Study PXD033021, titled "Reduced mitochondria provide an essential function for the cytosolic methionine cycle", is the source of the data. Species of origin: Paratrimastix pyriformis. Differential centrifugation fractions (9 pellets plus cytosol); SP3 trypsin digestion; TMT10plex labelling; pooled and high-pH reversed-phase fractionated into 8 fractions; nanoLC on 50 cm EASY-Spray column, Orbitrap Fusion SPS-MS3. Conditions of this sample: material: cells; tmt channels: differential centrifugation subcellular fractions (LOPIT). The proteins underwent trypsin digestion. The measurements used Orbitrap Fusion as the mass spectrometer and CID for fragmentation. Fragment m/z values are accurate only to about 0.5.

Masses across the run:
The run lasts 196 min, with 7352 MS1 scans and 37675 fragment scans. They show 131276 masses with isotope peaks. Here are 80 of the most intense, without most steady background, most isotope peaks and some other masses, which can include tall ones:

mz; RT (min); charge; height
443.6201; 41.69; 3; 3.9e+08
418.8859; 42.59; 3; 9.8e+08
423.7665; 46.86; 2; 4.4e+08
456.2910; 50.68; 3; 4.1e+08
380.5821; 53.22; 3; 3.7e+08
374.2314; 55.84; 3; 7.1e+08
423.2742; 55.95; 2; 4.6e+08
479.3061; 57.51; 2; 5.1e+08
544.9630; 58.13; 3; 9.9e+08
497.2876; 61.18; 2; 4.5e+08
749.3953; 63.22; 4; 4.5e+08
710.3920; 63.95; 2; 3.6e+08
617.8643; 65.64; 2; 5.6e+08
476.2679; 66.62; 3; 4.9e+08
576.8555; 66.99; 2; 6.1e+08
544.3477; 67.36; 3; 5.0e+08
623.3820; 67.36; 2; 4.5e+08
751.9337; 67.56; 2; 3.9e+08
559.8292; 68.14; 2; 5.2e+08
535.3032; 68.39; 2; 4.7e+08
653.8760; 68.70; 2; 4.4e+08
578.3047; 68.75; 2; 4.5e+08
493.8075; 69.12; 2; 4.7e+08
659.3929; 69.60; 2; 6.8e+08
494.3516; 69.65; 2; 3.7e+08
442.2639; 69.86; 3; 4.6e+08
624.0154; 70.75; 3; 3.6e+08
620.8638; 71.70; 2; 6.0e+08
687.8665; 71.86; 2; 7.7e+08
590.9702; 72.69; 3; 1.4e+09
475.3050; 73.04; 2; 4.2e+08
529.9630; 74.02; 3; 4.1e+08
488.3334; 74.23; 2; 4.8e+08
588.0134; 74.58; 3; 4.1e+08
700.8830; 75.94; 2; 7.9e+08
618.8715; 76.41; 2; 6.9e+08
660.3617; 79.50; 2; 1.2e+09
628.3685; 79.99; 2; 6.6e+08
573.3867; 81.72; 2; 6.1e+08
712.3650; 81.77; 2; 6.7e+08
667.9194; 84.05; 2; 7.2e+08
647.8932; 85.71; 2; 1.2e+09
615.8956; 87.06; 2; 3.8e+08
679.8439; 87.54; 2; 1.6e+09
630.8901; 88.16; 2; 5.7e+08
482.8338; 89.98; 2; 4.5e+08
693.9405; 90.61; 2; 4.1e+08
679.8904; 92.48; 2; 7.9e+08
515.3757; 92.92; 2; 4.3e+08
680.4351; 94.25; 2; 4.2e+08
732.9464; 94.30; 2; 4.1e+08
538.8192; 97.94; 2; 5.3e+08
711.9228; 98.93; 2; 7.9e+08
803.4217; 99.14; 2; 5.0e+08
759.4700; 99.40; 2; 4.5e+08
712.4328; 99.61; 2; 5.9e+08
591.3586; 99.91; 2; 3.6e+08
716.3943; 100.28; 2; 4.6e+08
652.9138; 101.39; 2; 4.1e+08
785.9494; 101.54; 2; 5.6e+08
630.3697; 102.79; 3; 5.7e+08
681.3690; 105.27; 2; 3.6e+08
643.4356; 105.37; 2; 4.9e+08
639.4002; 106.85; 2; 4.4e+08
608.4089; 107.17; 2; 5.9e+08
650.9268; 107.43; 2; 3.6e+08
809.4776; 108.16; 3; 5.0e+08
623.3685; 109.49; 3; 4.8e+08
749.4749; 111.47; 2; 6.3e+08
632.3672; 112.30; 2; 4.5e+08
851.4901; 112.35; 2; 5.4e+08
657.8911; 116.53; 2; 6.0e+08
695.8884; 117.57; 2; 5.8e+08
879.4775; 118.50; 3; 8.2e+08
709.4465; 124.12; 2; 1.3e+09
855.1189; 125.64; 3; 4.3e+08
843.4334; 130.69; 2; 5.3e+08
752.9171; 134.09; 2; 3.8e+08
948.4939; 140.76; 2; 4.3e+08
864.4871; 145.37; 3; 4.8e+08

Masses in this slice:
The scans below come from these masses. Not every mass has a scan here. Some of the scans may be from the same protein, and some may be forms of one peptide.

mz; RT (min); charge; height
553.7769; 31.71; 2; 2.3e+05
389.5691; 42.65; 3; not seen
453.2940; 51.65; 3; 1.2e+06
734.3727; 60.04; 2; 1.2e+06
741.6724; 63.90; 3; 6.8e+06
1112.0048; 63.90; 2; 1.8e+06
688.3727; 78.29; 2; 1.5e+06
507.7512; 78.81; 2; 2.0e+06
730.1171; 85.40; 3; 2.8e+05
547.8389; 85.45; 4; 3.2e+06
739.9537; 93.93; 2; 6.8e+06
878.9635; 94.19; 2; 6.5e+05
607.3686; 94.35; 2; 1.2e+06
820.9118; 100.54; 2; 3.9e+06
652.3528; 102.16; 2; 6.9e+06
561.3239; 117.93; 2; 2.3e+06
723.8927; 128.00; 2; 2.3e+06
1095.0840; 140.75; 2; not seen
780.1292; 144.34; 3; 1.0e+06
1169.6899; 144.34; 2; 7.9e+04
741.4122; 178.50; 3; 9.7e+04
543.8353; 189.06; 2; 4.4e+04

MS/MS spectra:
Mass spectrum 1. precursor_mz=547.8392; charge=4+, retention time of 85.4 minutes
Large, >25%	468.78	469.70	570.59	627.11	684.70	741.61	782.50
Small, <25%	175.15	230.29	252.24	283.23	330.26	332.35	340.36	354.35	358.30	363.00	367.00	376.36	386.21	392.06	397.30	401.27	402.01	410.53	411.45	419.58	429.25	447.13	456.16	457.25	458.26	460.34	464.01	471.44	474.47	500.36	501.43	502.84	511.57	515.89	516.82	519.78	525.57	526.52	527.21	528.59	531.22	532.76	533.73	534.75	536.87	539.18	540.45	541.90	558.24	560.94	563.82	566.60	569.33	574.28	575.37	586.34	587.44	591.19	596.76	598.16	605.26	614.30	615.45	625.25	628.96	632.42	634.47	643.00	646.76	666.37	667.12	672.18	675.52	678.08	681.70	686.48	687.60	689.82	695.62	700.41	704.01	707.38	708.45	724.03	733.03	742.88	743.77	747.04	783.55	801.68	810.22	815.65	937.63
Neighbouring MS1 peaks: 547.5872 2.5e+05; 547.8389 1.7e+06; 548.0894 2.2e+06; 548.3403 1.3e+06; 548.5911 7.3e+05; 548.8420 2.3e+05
Interpretation: (tmt)-QVLHNDIK(tmt)PANVLLR
Conf.: near certain
Fragment ions: 175.15 is y1, 354.35 is b4++, 358.30 is b1, 392.06 is y7++, 401.27 is y3, 411.45 is b5++, 457.25 is b2, 458.26 is b2 13C, 468.78 is b6++, 469.70 is b8+++, 500.36 is y4, 525.57 is b7++, 540.45 is y12+++, 563.82 is b11+++, 570.59 is y8++, 596.76 is b12+++, 614.30 is y5, 615.45 is y5 13C, 627.11 is y9++, 634.47 is b13+++, 672.18 is b14+++, 684.70 is y10++, 704.01 is b8++, 707.38 is b4, 708.45 is b4 13C, 741.61 is y11++, 782.50 is y7, 783.55 is y7 13C, 810.22 is y12++

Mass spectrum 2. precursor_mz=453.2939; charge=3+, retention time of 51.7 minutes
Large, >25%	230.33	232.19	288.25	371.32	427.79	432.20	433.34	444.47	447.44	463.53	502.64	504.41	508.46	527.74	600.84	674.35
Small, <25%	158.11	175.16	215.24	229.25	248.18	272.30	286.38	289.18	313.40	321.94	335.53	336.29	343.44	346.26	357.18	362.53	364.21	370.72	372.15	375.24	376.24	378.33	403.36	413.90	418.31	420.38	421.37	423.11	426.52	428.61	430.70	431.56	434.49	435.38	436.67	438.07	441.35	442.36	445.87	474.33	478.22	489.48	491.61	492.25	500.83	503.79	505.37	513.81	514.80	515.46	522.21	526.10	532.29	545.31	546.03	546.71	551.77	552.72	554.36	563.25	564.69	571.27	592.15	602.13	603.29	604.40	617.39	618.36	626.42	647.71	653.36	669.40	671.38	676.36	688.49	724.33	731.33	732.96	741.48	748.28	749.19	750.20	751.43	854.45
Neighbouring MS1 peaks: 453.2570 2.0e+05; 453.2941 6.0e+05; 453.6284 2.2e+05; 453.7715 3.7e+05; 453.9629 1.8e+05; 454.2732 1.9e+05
Interpretation: (tmt)-RANVALAGK(tmt)
Conf.: very likely
Fragment ions: 371.32 is b5++, 376.24 is y1, 427.79 is b6++, 447.44 is prec-H2O+++, 463.53 is b7++, 504.41 is y3, 505.37 is y3 13C, 554.36 is b3-NH3, 571.27 is b3, 617.39 is y4, 688.49 is y5, 741.48 is b5, 854.45 is b6

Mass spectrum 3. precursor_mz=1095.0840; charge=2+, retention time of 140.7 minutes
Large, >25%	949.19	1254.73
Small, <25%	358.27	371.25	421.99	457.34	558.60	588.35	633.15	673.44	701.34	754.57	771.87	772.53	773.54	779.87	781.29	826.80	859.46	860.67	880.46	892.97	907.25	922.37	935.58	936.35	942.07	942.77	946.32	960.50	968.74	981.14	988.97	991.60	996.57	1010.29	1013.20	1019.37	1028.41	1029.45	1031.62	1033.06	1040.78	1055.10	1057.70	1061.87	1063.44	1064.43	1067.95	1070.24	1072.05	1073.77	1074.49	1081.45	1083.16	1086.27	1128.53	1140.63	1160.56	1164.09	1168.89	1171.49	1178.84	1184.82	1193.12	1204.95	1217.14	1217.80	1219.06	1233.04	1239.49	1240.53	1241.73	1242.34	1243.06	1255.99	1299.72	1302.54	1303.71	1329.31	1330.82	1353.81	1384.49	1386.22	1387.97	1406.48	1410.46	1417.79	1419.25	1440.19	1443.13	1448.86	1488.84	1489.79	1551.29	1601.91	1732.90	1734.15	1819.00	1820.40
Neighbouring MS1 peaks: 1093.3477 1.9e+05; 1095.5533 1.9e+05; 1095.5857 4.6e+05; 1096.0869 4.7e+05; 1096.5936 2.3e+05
Interpretation: (tmt)-GAVMIAYPQGLPEFDPVR
Conf.: near certain
Fragment ions: 358.27 is b2, 371.25 is y3, 457.34 is b3, 588.35 is b4, 673.44 is a5, 701.34 is b5, 754.57 is b6-H2O, 772.53 is b6, 773.54 is b6 13C, 859.46 is y7, 935.58 is b7, 1140.63 is y10-NH3, 1217.80 is b10, 1254.73 is y11, 1330.82 is b11, 1417.79 is y12, 1488.84 is y13, 1489.79 is y13 13C, 1601.91 is y14, 1732.90 is y15, 1819.00 is b15

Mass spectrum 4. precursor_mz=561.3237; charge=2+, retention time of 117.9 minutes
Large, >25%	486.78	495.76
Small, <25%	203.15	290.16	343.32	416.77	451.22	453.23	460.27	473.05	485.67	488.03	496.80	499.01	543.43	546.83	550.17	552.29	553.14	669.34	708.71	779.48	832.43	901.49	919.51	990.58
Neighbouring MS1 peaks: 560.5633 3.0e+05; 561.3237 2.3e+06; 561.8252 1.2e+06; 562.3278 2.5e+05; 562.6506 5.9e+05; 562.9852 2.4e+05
Interpretation: (tmt)-LPTGAYSAI
Conf.: near certain
Fragment ions: 203.15 is y2, 290.16 is y3, 343.32 is b1, 453.23 is y4, 552.29 is prec-H2O++, 669.34 is b5, 779.48 is y8, 832.43 is b6, 901.49 is b7-H2O, 919.51 is b7, 990.58 is b8

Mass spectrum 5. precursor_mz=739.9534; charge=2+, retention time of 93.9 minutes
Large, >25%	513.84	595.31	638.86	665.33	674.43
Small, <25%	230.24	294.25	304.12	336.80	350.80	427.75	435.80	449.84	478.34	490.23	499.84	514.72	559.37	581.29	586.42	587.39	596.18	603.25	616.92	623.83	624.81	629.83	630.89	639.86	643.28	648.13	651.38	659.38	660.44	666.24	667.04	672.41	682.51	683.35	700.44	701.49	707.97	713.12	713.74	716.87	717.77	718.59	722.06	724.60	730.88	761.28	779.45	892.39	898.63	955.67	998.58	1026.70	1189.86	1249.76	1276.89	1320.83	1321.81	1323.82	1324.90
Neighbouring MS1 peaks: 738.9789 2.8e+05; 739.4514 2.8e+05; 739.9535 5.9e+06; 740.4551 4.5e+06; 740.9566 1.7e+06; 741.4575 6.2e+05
Relative to scan 4, the neutral mass is about 357.26 Da heavier. Shifted by that mass: that scan's b1 to 700.44 (b2 here), b5 to 1026.70 (b6 here), b6 to 1189.86 (b7 here).
Interpretation: (tmt)-K(tmt)LPTGAYSAI
Conf.: near certain
Fragment ions: 478.34 is b5++, 513.84 is b6++, 559.37 is a1, 581.29 is y6, 587.39 is b1, 595.31 is b7++, 629.83 is b8-H2O++, 638.86 is b8++, 672.41 is a2, 674.43 is b9++, 683.35 is b2-NH3, 700.44 is b2, 701.49 is b2 13C, 730.88 is prec-H2O++, 779.45 is y8 or b3-H2O, 892.39 is y9, 898.63 is b4, 955.67 is b5, 1026.70 is b6, 1189.86 is b7

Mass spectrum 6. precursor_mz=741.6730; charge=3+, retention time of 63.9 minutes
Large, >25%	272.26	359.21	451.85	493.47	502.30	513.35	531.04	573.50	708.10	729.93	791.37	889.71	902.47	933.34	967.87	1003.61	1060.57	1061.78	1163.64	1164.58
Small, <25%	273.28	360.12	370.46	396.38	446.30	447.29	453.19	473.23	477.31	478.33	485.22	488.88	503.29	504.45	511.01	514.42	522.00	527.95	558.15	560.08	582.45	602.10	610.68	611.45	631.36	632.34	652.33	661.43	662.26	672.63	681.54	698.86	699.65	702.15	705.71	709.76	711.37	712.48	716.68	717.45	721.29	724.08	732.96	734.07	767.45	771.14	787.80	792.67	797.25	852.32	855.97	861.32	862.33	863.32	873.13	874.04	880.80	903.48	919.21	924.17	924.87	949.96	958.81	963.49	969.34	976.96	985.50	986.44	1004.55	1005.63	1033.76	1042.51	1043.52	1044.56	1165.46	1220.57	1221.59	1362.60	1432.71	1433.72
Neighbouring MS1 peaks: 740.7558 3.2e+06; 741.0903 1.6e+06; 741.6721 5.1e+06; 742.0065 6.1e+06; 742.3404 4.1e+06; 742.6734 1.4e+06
Interpretation: (tmt)-GPEPEYTC(cam)PTAC(cam)QGSSPR
Conf.: near certain
Fragment ions: 272.26 is y2, 359.21 is y3, 360.12 is y3 13C, 446.30 is y4, 451.85 is b6++, 502.30 is b7++, 503.29 is y5, 504.45 is y5 13C, 513.35 is b3, 514.42 is b3 13C, 522.00 is y10-H2O++, 531.04 is y10++, 582.45 is a4 or b8++, 610.68 is y11++, 631.36 is y6, 632.34 is y6 13C, 661.43 is y12++, 681.54 is b10++, 708.10 is b11-H2O++, 791.37 is y7, 855.97 is y15++, 861.32 is b13++, 862.33 is y8, 863.32 is y8 13C, 889.71 is b14++, 902.47 is b6, 903.48 is b6 13C, 924.17 is b15-H2O++, 933.34 is b15++, 963.49 is y9, 1003.61 is b7, 1004.55 is b7 13C, 1042.51 is y10-H2O, 1043.52 is y10-NH3, 1044.56 is y10-NH3 13C, 1060.57 is y10, 1163.64 is b8, 1164.58 is b8 13C, 1220.57 is y11, 1221.59 is y11 13C, 1432.71 is b11, 1433.72 is b11 13C

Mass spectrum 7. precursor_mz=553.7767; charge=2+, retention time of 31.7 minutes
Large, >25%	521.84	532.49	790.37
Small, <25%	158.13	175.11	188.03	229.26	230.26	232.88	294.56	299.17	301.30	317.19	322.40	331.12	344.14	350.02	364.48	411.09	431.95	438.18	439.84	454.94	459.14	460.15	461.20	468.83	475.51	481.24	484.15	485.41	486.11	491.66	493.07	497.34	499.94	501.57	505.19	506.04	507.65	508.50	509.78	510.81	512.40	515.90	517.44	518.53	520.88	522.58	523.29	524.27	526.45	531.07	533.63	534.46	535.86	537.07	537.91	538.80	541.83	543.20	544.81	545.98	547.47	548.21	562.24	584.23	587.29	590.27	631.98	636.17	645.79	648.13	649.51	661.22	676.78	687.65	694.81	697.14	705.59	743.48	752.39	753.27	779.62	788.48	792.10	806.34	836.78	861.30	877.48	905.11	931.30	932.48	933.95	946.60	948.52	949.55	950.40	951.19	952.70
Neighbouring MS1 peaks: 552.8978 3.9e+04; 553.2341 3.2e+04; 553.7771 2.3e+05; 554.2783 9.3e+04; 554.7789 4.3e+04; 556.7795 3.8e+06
Interpretation: (tmt)-AC(cam)EAEAAR
Conf.: likely
Fragment ions: 175.11 is y1, 301.30 is b1, 317.19 is y3, 461.20 is b2, 517.44 is y5, 518.53 is y5 13C, 544.81 is prec-H2O++, 562.24 is a3, 590.27 is b3, 661.22 is b4, 790.37 is b5, 806.34 is y7, 861.30 is b6, 932.48 is b7

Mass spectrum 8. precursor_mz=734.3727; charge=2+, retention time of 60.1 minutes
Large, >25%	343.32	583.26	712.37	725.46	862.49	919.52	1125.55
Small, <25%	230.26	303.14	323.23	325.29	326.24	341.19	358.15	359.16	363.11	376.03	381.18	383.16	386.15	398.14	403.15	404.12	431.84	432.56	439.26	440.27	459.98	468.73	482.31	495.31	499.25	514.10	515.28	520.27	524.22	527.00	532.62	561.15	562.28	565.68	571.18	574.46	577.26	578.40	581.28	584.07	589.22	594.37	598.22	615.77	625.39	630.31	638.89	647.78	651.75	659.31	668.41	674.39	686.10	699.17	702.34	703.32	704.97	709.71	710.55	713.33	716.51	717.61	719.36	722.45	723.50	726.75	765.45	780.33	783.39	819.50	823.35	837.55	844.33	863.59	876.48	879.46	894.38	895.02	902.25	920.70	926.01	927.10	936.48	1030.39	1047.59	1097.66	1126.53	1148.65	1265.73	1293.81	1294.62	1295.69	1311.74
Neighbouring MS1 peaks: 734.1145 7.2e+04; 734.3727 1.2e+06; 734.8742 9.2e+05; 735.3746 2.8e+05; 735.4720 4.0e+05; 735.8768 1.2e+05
Interpretation: unassigned

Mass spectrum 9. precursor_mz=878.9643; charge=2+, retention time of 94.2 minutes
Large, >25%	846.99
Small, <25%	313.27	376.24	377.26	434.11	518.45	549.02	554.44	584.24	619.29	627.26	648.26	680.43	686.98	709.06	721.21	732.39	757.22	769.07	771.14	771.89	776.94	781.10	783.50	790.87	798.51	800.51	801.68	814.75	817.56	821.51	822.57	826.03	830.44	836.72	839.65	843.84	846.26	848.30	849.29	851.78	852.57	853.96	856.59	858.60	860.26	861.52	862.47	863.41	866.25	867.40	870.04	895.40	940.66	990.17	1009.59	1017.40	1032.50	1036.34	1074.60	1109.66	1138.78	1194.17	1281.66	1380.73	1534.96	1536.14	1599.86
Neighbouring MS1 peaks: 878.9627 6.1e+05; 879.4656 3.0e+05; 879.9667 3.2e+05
Interpretation: (tmt)-M(ox)VGDVDFETAAK(tmt)
Conf.: very likely
Fragment ions: 377.26 is b1, 518.45 is y3, 619.29 is y4, 862.47 is b6, 863.41 is b6 13C, 870.04 is prec-H2O++, 895.40 is y6, 1109.66 is y8

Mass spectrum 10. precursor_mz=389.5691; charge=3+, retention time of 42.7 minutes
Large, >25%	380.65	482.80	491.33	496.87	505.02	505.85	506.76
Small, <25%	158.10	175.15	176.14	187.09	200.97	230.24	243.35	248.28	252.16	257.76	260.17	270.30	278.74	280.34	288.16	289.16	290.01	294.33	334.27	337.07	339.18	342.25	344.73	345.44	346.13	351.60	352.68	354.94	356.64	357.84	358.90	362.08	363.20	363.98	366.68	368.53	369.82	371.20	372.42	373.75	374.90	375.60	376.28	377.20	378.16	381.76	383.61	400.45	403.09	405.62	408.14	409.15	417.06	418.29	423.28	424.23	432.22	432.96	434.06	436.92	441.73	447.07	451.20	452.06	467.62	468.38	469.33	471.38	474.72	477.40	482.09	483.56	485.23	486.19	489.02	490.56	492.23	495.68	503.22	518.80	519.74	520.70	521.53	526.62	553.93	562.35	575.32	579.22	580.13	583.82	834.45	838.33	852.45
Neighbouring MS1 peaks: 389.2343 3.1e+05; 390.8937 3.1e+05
Interpretation: not identified

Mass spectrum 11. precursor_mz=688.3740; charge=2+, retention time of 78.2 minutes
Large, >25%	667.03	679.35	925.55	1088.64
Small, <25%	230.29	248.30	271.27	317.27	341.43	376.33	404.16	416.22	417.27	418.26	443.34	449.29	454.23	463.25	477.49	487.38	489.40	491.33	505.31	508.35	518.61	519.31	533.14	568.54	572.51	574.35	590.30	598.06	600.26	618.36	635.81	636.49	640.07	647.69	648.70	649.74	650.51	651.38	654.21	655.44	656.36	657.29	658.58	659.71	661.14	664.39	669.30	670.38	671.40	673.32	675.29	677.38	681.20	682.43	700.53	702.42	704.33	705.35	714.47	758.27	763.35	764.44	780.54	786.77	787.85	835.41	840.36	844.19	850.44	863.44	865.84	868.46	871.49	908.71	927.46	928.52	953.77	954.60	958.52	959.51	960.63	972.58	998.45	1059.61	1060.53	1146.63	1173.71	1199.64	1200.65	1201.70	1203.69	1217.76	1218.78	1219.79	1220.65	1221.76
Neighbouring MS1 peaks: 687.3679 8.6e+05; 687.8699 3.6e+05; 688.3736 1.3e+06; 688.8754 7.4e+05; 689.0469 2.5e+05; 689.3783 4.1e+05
Interpretation: (tmt)-SSTLSYGYIR
Conf.: near certain
Fragment ions: 271.27 is y2-NH3, 317.27 is b1, 376.33 is a2, 487.38 is b3-H2O, 491.33 is y4-NH3, 505.31 is b3, 508.35 is y4, 618.36 is b4, 679.35 is prec-H2O++, 705.35 is b5, 758.27 is y6, 850.44 is b6-H2O, 868.46 is b6, 871.49 is y7, 925.55 is b7, 972.58 is y8, 1059.61 is y9, 1060.53 is y9 13C, 1088.64 is b8, 1173.71 is a9, 1201.70 is b9

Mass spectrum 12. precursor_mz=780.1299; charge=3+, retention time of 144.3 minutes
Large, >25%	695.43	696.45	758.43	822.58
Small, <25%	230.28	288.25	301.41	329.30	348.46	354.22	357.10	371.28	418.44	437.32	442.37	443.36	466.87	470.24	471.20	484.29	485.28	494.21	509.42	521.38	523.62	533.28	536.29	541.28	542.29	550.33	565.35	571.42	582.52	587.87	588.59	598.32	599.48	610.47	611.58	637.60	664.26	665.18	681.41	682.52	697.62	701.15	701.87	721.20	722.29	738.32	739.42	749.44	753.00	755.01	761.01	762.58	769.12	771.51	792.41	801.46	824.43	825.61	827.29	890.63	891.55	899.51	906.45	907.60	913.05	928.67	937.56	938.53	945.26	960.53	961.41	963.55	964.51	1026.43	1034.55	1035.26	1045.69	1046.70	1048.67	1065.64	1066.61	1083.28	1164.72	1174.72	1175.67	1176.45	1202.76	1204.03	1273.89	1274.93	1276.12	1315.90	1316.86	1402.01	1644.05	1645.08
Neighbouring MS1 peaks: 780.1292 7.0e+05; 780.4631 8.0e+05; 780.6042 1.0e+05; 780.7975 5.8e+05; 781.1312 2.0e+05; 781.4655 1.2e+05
Interpretation: (tmt)-VLPAAGPPLEVQLEPGGPVLR
Conf.: near certain
Fragment ions: 329.30 is b1, 442.37 is b2, 443.36 is b2 13C, 484.29 is y4, 485.28 is y4 13C, 541.28 is y5, 542.29 is y5 13C, 587.87 is b10++, 598.32 is y6, 610.47 is b4, 611.58 is b4 13C, 637.60 is b11++, 681.41 is b5, 682.52 is b5 13C, 695.43 is y7, 696.45 is y7 13C, 738.32 is b6, 739.42 is b6 13C, 758.43 is b13++, 822.58 is b14++, 824.43 is y8, 825.61 is y8 13C, 890.63 is b16-H2O++, 937.56 is y9, 938.53 is y9 13C, 1045.69 is b9, 1065.64 is y10, 1066.61 is y10 13C, 1164.72 is y11, 1174.72 is b10, 1175.67 is b10 13C, 1273.89 is b11

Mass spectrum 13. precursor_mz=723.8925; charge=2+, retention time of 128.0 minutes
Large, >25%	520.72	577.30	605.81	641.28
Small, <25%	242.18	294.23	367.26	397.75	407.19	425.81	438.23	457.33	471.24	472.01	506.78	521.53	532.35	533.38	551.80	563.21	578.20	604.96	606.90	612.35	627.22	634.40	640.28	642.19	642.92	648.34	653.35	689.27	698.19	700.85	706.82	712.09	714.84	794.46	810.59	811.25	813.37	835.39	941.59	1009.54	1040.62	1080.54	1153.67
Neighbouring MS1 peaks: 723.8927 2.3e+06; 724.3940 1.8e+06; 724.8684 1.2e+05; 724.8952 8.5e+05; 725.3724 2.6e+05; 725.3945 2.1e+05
Interpretation: (tmt)-HAPVC(cam)FVIGAF
Conf.: near certain
Fragment ions: 397.75 is b5++, 407.19 is y4, 438.23 is b2, 471.24 is b6++, 520.72 is b7++, 577.30 is b8++, 605.81 is b9++, 634.40 is b4, 641.28 is b10++, 714.84 is prec-H2O++, 794.46 is b5, 941.59 is b6, 1009.54 is y9, 1040.62 is b7, 1153.67 is b8

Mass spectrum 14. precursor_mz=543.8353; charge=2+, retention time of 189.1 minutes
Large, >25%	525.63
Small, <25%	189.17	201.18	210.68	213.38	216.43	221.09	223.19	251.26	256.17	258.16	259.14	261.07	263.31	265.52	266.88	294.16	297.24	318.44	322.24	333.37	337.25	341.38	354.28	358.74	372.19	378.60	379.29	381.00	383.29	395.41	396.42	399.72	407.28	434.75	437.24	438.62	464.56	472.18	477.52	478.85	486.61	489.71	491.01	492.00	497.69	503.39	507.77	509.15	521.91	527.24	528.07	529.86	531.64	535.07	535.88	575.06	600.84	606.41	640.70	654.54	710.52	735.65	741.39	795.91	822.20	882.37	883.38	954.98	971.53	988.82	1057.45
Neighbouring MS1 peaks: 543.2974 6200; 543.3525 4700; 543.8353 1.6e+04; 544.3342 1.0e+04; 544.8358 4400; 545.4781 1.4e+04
Interpretation: none found

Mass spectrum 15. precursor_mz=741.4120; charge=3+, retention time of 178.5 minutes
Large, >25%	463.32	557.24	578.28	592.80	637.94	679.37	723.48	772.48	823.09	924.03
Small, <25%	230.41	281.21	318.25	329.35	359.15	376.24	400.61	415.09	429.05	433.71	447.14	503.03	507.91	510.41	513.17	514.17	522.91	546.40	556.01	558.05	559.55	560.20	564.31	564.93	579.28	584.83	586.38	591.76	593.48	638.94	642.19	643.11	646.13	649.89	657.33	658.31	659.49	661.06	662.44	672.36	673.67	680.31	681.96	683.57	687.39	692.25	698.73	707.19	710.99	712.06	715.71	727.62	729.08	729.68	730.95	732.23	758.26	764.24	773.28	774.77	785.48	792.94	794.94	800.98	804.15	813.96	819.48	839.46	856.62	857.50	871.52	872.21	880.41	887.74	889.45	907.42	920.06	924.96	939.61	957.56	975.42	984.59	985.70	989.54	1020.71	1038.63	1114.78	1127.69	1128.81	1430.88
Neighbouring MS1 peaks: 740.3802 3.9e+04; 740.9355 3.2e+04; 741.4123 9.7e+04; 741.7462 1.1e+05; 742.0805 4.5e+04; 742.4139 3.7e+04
Interpretation: (tmt)-VVMLLAQEAMDLTDSK(tmt)
Conf.: near certain
Fragment ions: 329.35 is b1, 376.24 is y1, 463.32 is y2, 557.24 is b8++, 578.28 is y3, 579.28 is y3 13C, 592.80 is b9++, 658.31 is b10++, 672.36 is b4, 679.37 is y4, 680.31 is y4 13C, 715.71 is b11++, 772.48 is b12++, 785.48 is b5, 813.96 is b13-H2O++, 823.09 is b13++, 856.62 is b6, 857.50 is b6 13C, 880.41 is b14++, 907.42 is y6, 924.03 is b15++, 984.59 is b7, 985.70 is b7 13C, 1038.63 is y7

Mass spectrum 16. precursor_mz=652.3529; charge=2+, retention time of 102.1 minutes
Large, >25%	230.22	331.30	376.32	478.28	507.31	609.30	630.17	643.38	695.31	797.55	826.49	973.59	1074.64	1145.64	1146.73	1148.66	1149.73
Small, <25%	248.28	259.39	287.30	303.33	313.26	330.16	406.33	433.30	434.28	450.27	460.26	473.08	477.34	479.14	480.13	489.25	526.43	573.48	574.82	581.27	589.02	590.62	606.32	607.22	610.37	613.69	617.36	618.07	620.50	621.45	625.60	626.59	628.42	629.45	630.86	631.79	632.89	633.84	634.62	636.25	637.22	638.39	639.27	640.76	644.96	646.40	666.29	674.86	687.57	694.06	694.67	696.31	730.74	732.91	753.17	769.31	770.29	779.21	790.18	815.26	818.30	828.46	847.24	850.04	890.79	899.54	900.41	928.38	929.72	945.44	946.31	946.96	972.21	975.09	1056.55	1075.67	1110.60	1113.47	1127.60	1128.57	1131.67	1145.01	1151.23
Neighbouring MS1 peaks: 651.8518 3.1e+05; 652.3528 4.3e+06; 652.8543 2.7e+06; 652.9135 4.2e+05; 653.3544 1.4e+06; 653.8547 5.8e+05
Interpretation: (tmt)-TFMGMMK(tmt)
Conf.: near certain
Fragment ions: 303.33 is a1, 331.30 is b1, 376.32 is y1, 450.27 is a2, 460.26 is b2-H2O, 478.28 is b2, 479.14 is b2 13C, 507.31 is y2, 581.27 is a3, 609.30 is b3, 610.37 is b3 13C, 638.39 is y3, 639.27 is y3 13C, 643.38 is prec-H2O++, 666.29 is b4, 695.31 is y4, 696.31 is y4 13C, 797.55 is b5, 826.49 is y5, 928.38 is b6, 973.59 is y6

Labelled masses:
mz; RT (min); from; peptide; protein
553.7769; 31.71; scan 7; (tmt)-AC(cam)EAEAAR (uncertain); Protein kinase domain-containing protein (A0ABQ8UAX5), if the peptide is right
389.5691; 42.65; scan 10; not assigned; -
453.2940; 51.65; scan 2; (tmt)-RANVALAGK(tmt); Bifunctional protein FolD 2 (A0ABQ8USU7)
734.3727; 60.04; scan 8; not assigned; -
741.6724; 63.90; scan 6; (tmt)-GPEPEYTC(cam)PTAC(cam)QGSSPR; Bifunctional protein FolD 2 (A0ABQ8USU7)
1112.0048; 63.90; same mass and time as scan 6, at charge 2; (tmt)-GPEPEYTC(cam)PTAC(cam)QGSSPR; Bifunctional protein FolD 2 (A0ABQ8USU7)
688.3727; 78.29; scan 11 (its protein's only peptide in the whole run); (tmt)-SSTLSYGYIR; Cation Diffusion Facilitator (A0ABQ8UB49) (rests on one peptide)
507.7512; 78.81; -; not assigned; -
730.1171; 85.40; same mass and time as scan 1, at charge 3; (tmt)-QVLHNDIK(tmt)PANVLLR; Protein kinase domain-containing protein (A0ABQ8UAX5)
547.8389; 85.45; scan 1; (tmt)-QVLHNDIK(tmt)PANVLLR; Protein kinase domain-containing protein (A0ABQ8UAX5)
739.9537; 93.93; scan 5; (tmt)-K(tmt)LPTGAYSAI; Autophagy-related protein 27 (A0ABQ8V154)
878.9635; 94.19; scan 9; (tmt)-M(ox)VGDVDFETAAK(tmt); Bifunctional protein FolD 2 (A0ABQ8USU7)
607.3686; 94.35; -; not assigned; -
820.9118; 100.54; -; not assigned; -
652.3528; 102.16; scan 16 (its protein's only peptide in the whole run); (tmt)-TFMGMMK(tmt); Oligosaccharyltransferase complex subunit delta (Ribophorin II) (A0ABQ8UCX4) (rests on one peptide)
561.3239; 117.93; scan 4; (tmt)-LPTGAYSAI; Autophagy-related protein 27 (A0ABQ8V154)
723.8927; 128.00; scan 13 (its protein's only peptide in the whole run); (tmt)-HAPVC(cam)FVIGAF; Ribosomal RNA small subunit methyltransferase NEP1 (A0ABQ8UUT8) (rests on one peptide)
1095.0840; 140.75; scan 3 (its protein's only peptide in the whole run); (tmt)-GAVMIAYPQGLPEFDPVR; UPF0769 protein C21orf59 (A0ABQ8UFH2) (rests on one peptide)
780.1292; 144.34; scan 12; (tmt)-VLPAAGPPLEVQLEPGGPVLR; Protein kinase domain-containing protein (A0ABQ8UAX5)
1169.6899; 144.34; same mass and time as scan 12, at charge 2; (tmt)-VLPAAGPPLEVQLEPGGPVLR; Protein kinase domain-containing protein (A0ABQ8UAX5)
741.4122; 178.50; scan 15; (tmt)-VVMLLAQEAMDLTDSK(tmt); Protein kinase domain-containing protein (A0ABQ8UN91)
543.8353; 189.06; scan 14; not assigned; -

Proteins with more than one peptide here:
- Scans 1 and 12: 2 peptides of Protein kinase domain-containing protein (PAPYR_9050, A0ABQ8UAX5). These scans cover residues 167-187 and 246-260 of its 499 residues. Scan 7 may belong here too.
- Scans 2, 6 and 9: 3 peptides of Bifunctional protein FolD 2 (PAPYR_3253, A0ABQ8USU7). These scans cover residues 164-172, 258-269 and 313-330 of its 336 residues.
- Scans 4 and 5: 2 peptides of Autophagy-related protein 27 (PAPYR_838, A0ABQ8V154). These scans cover residues 216-225 of its 225 residues.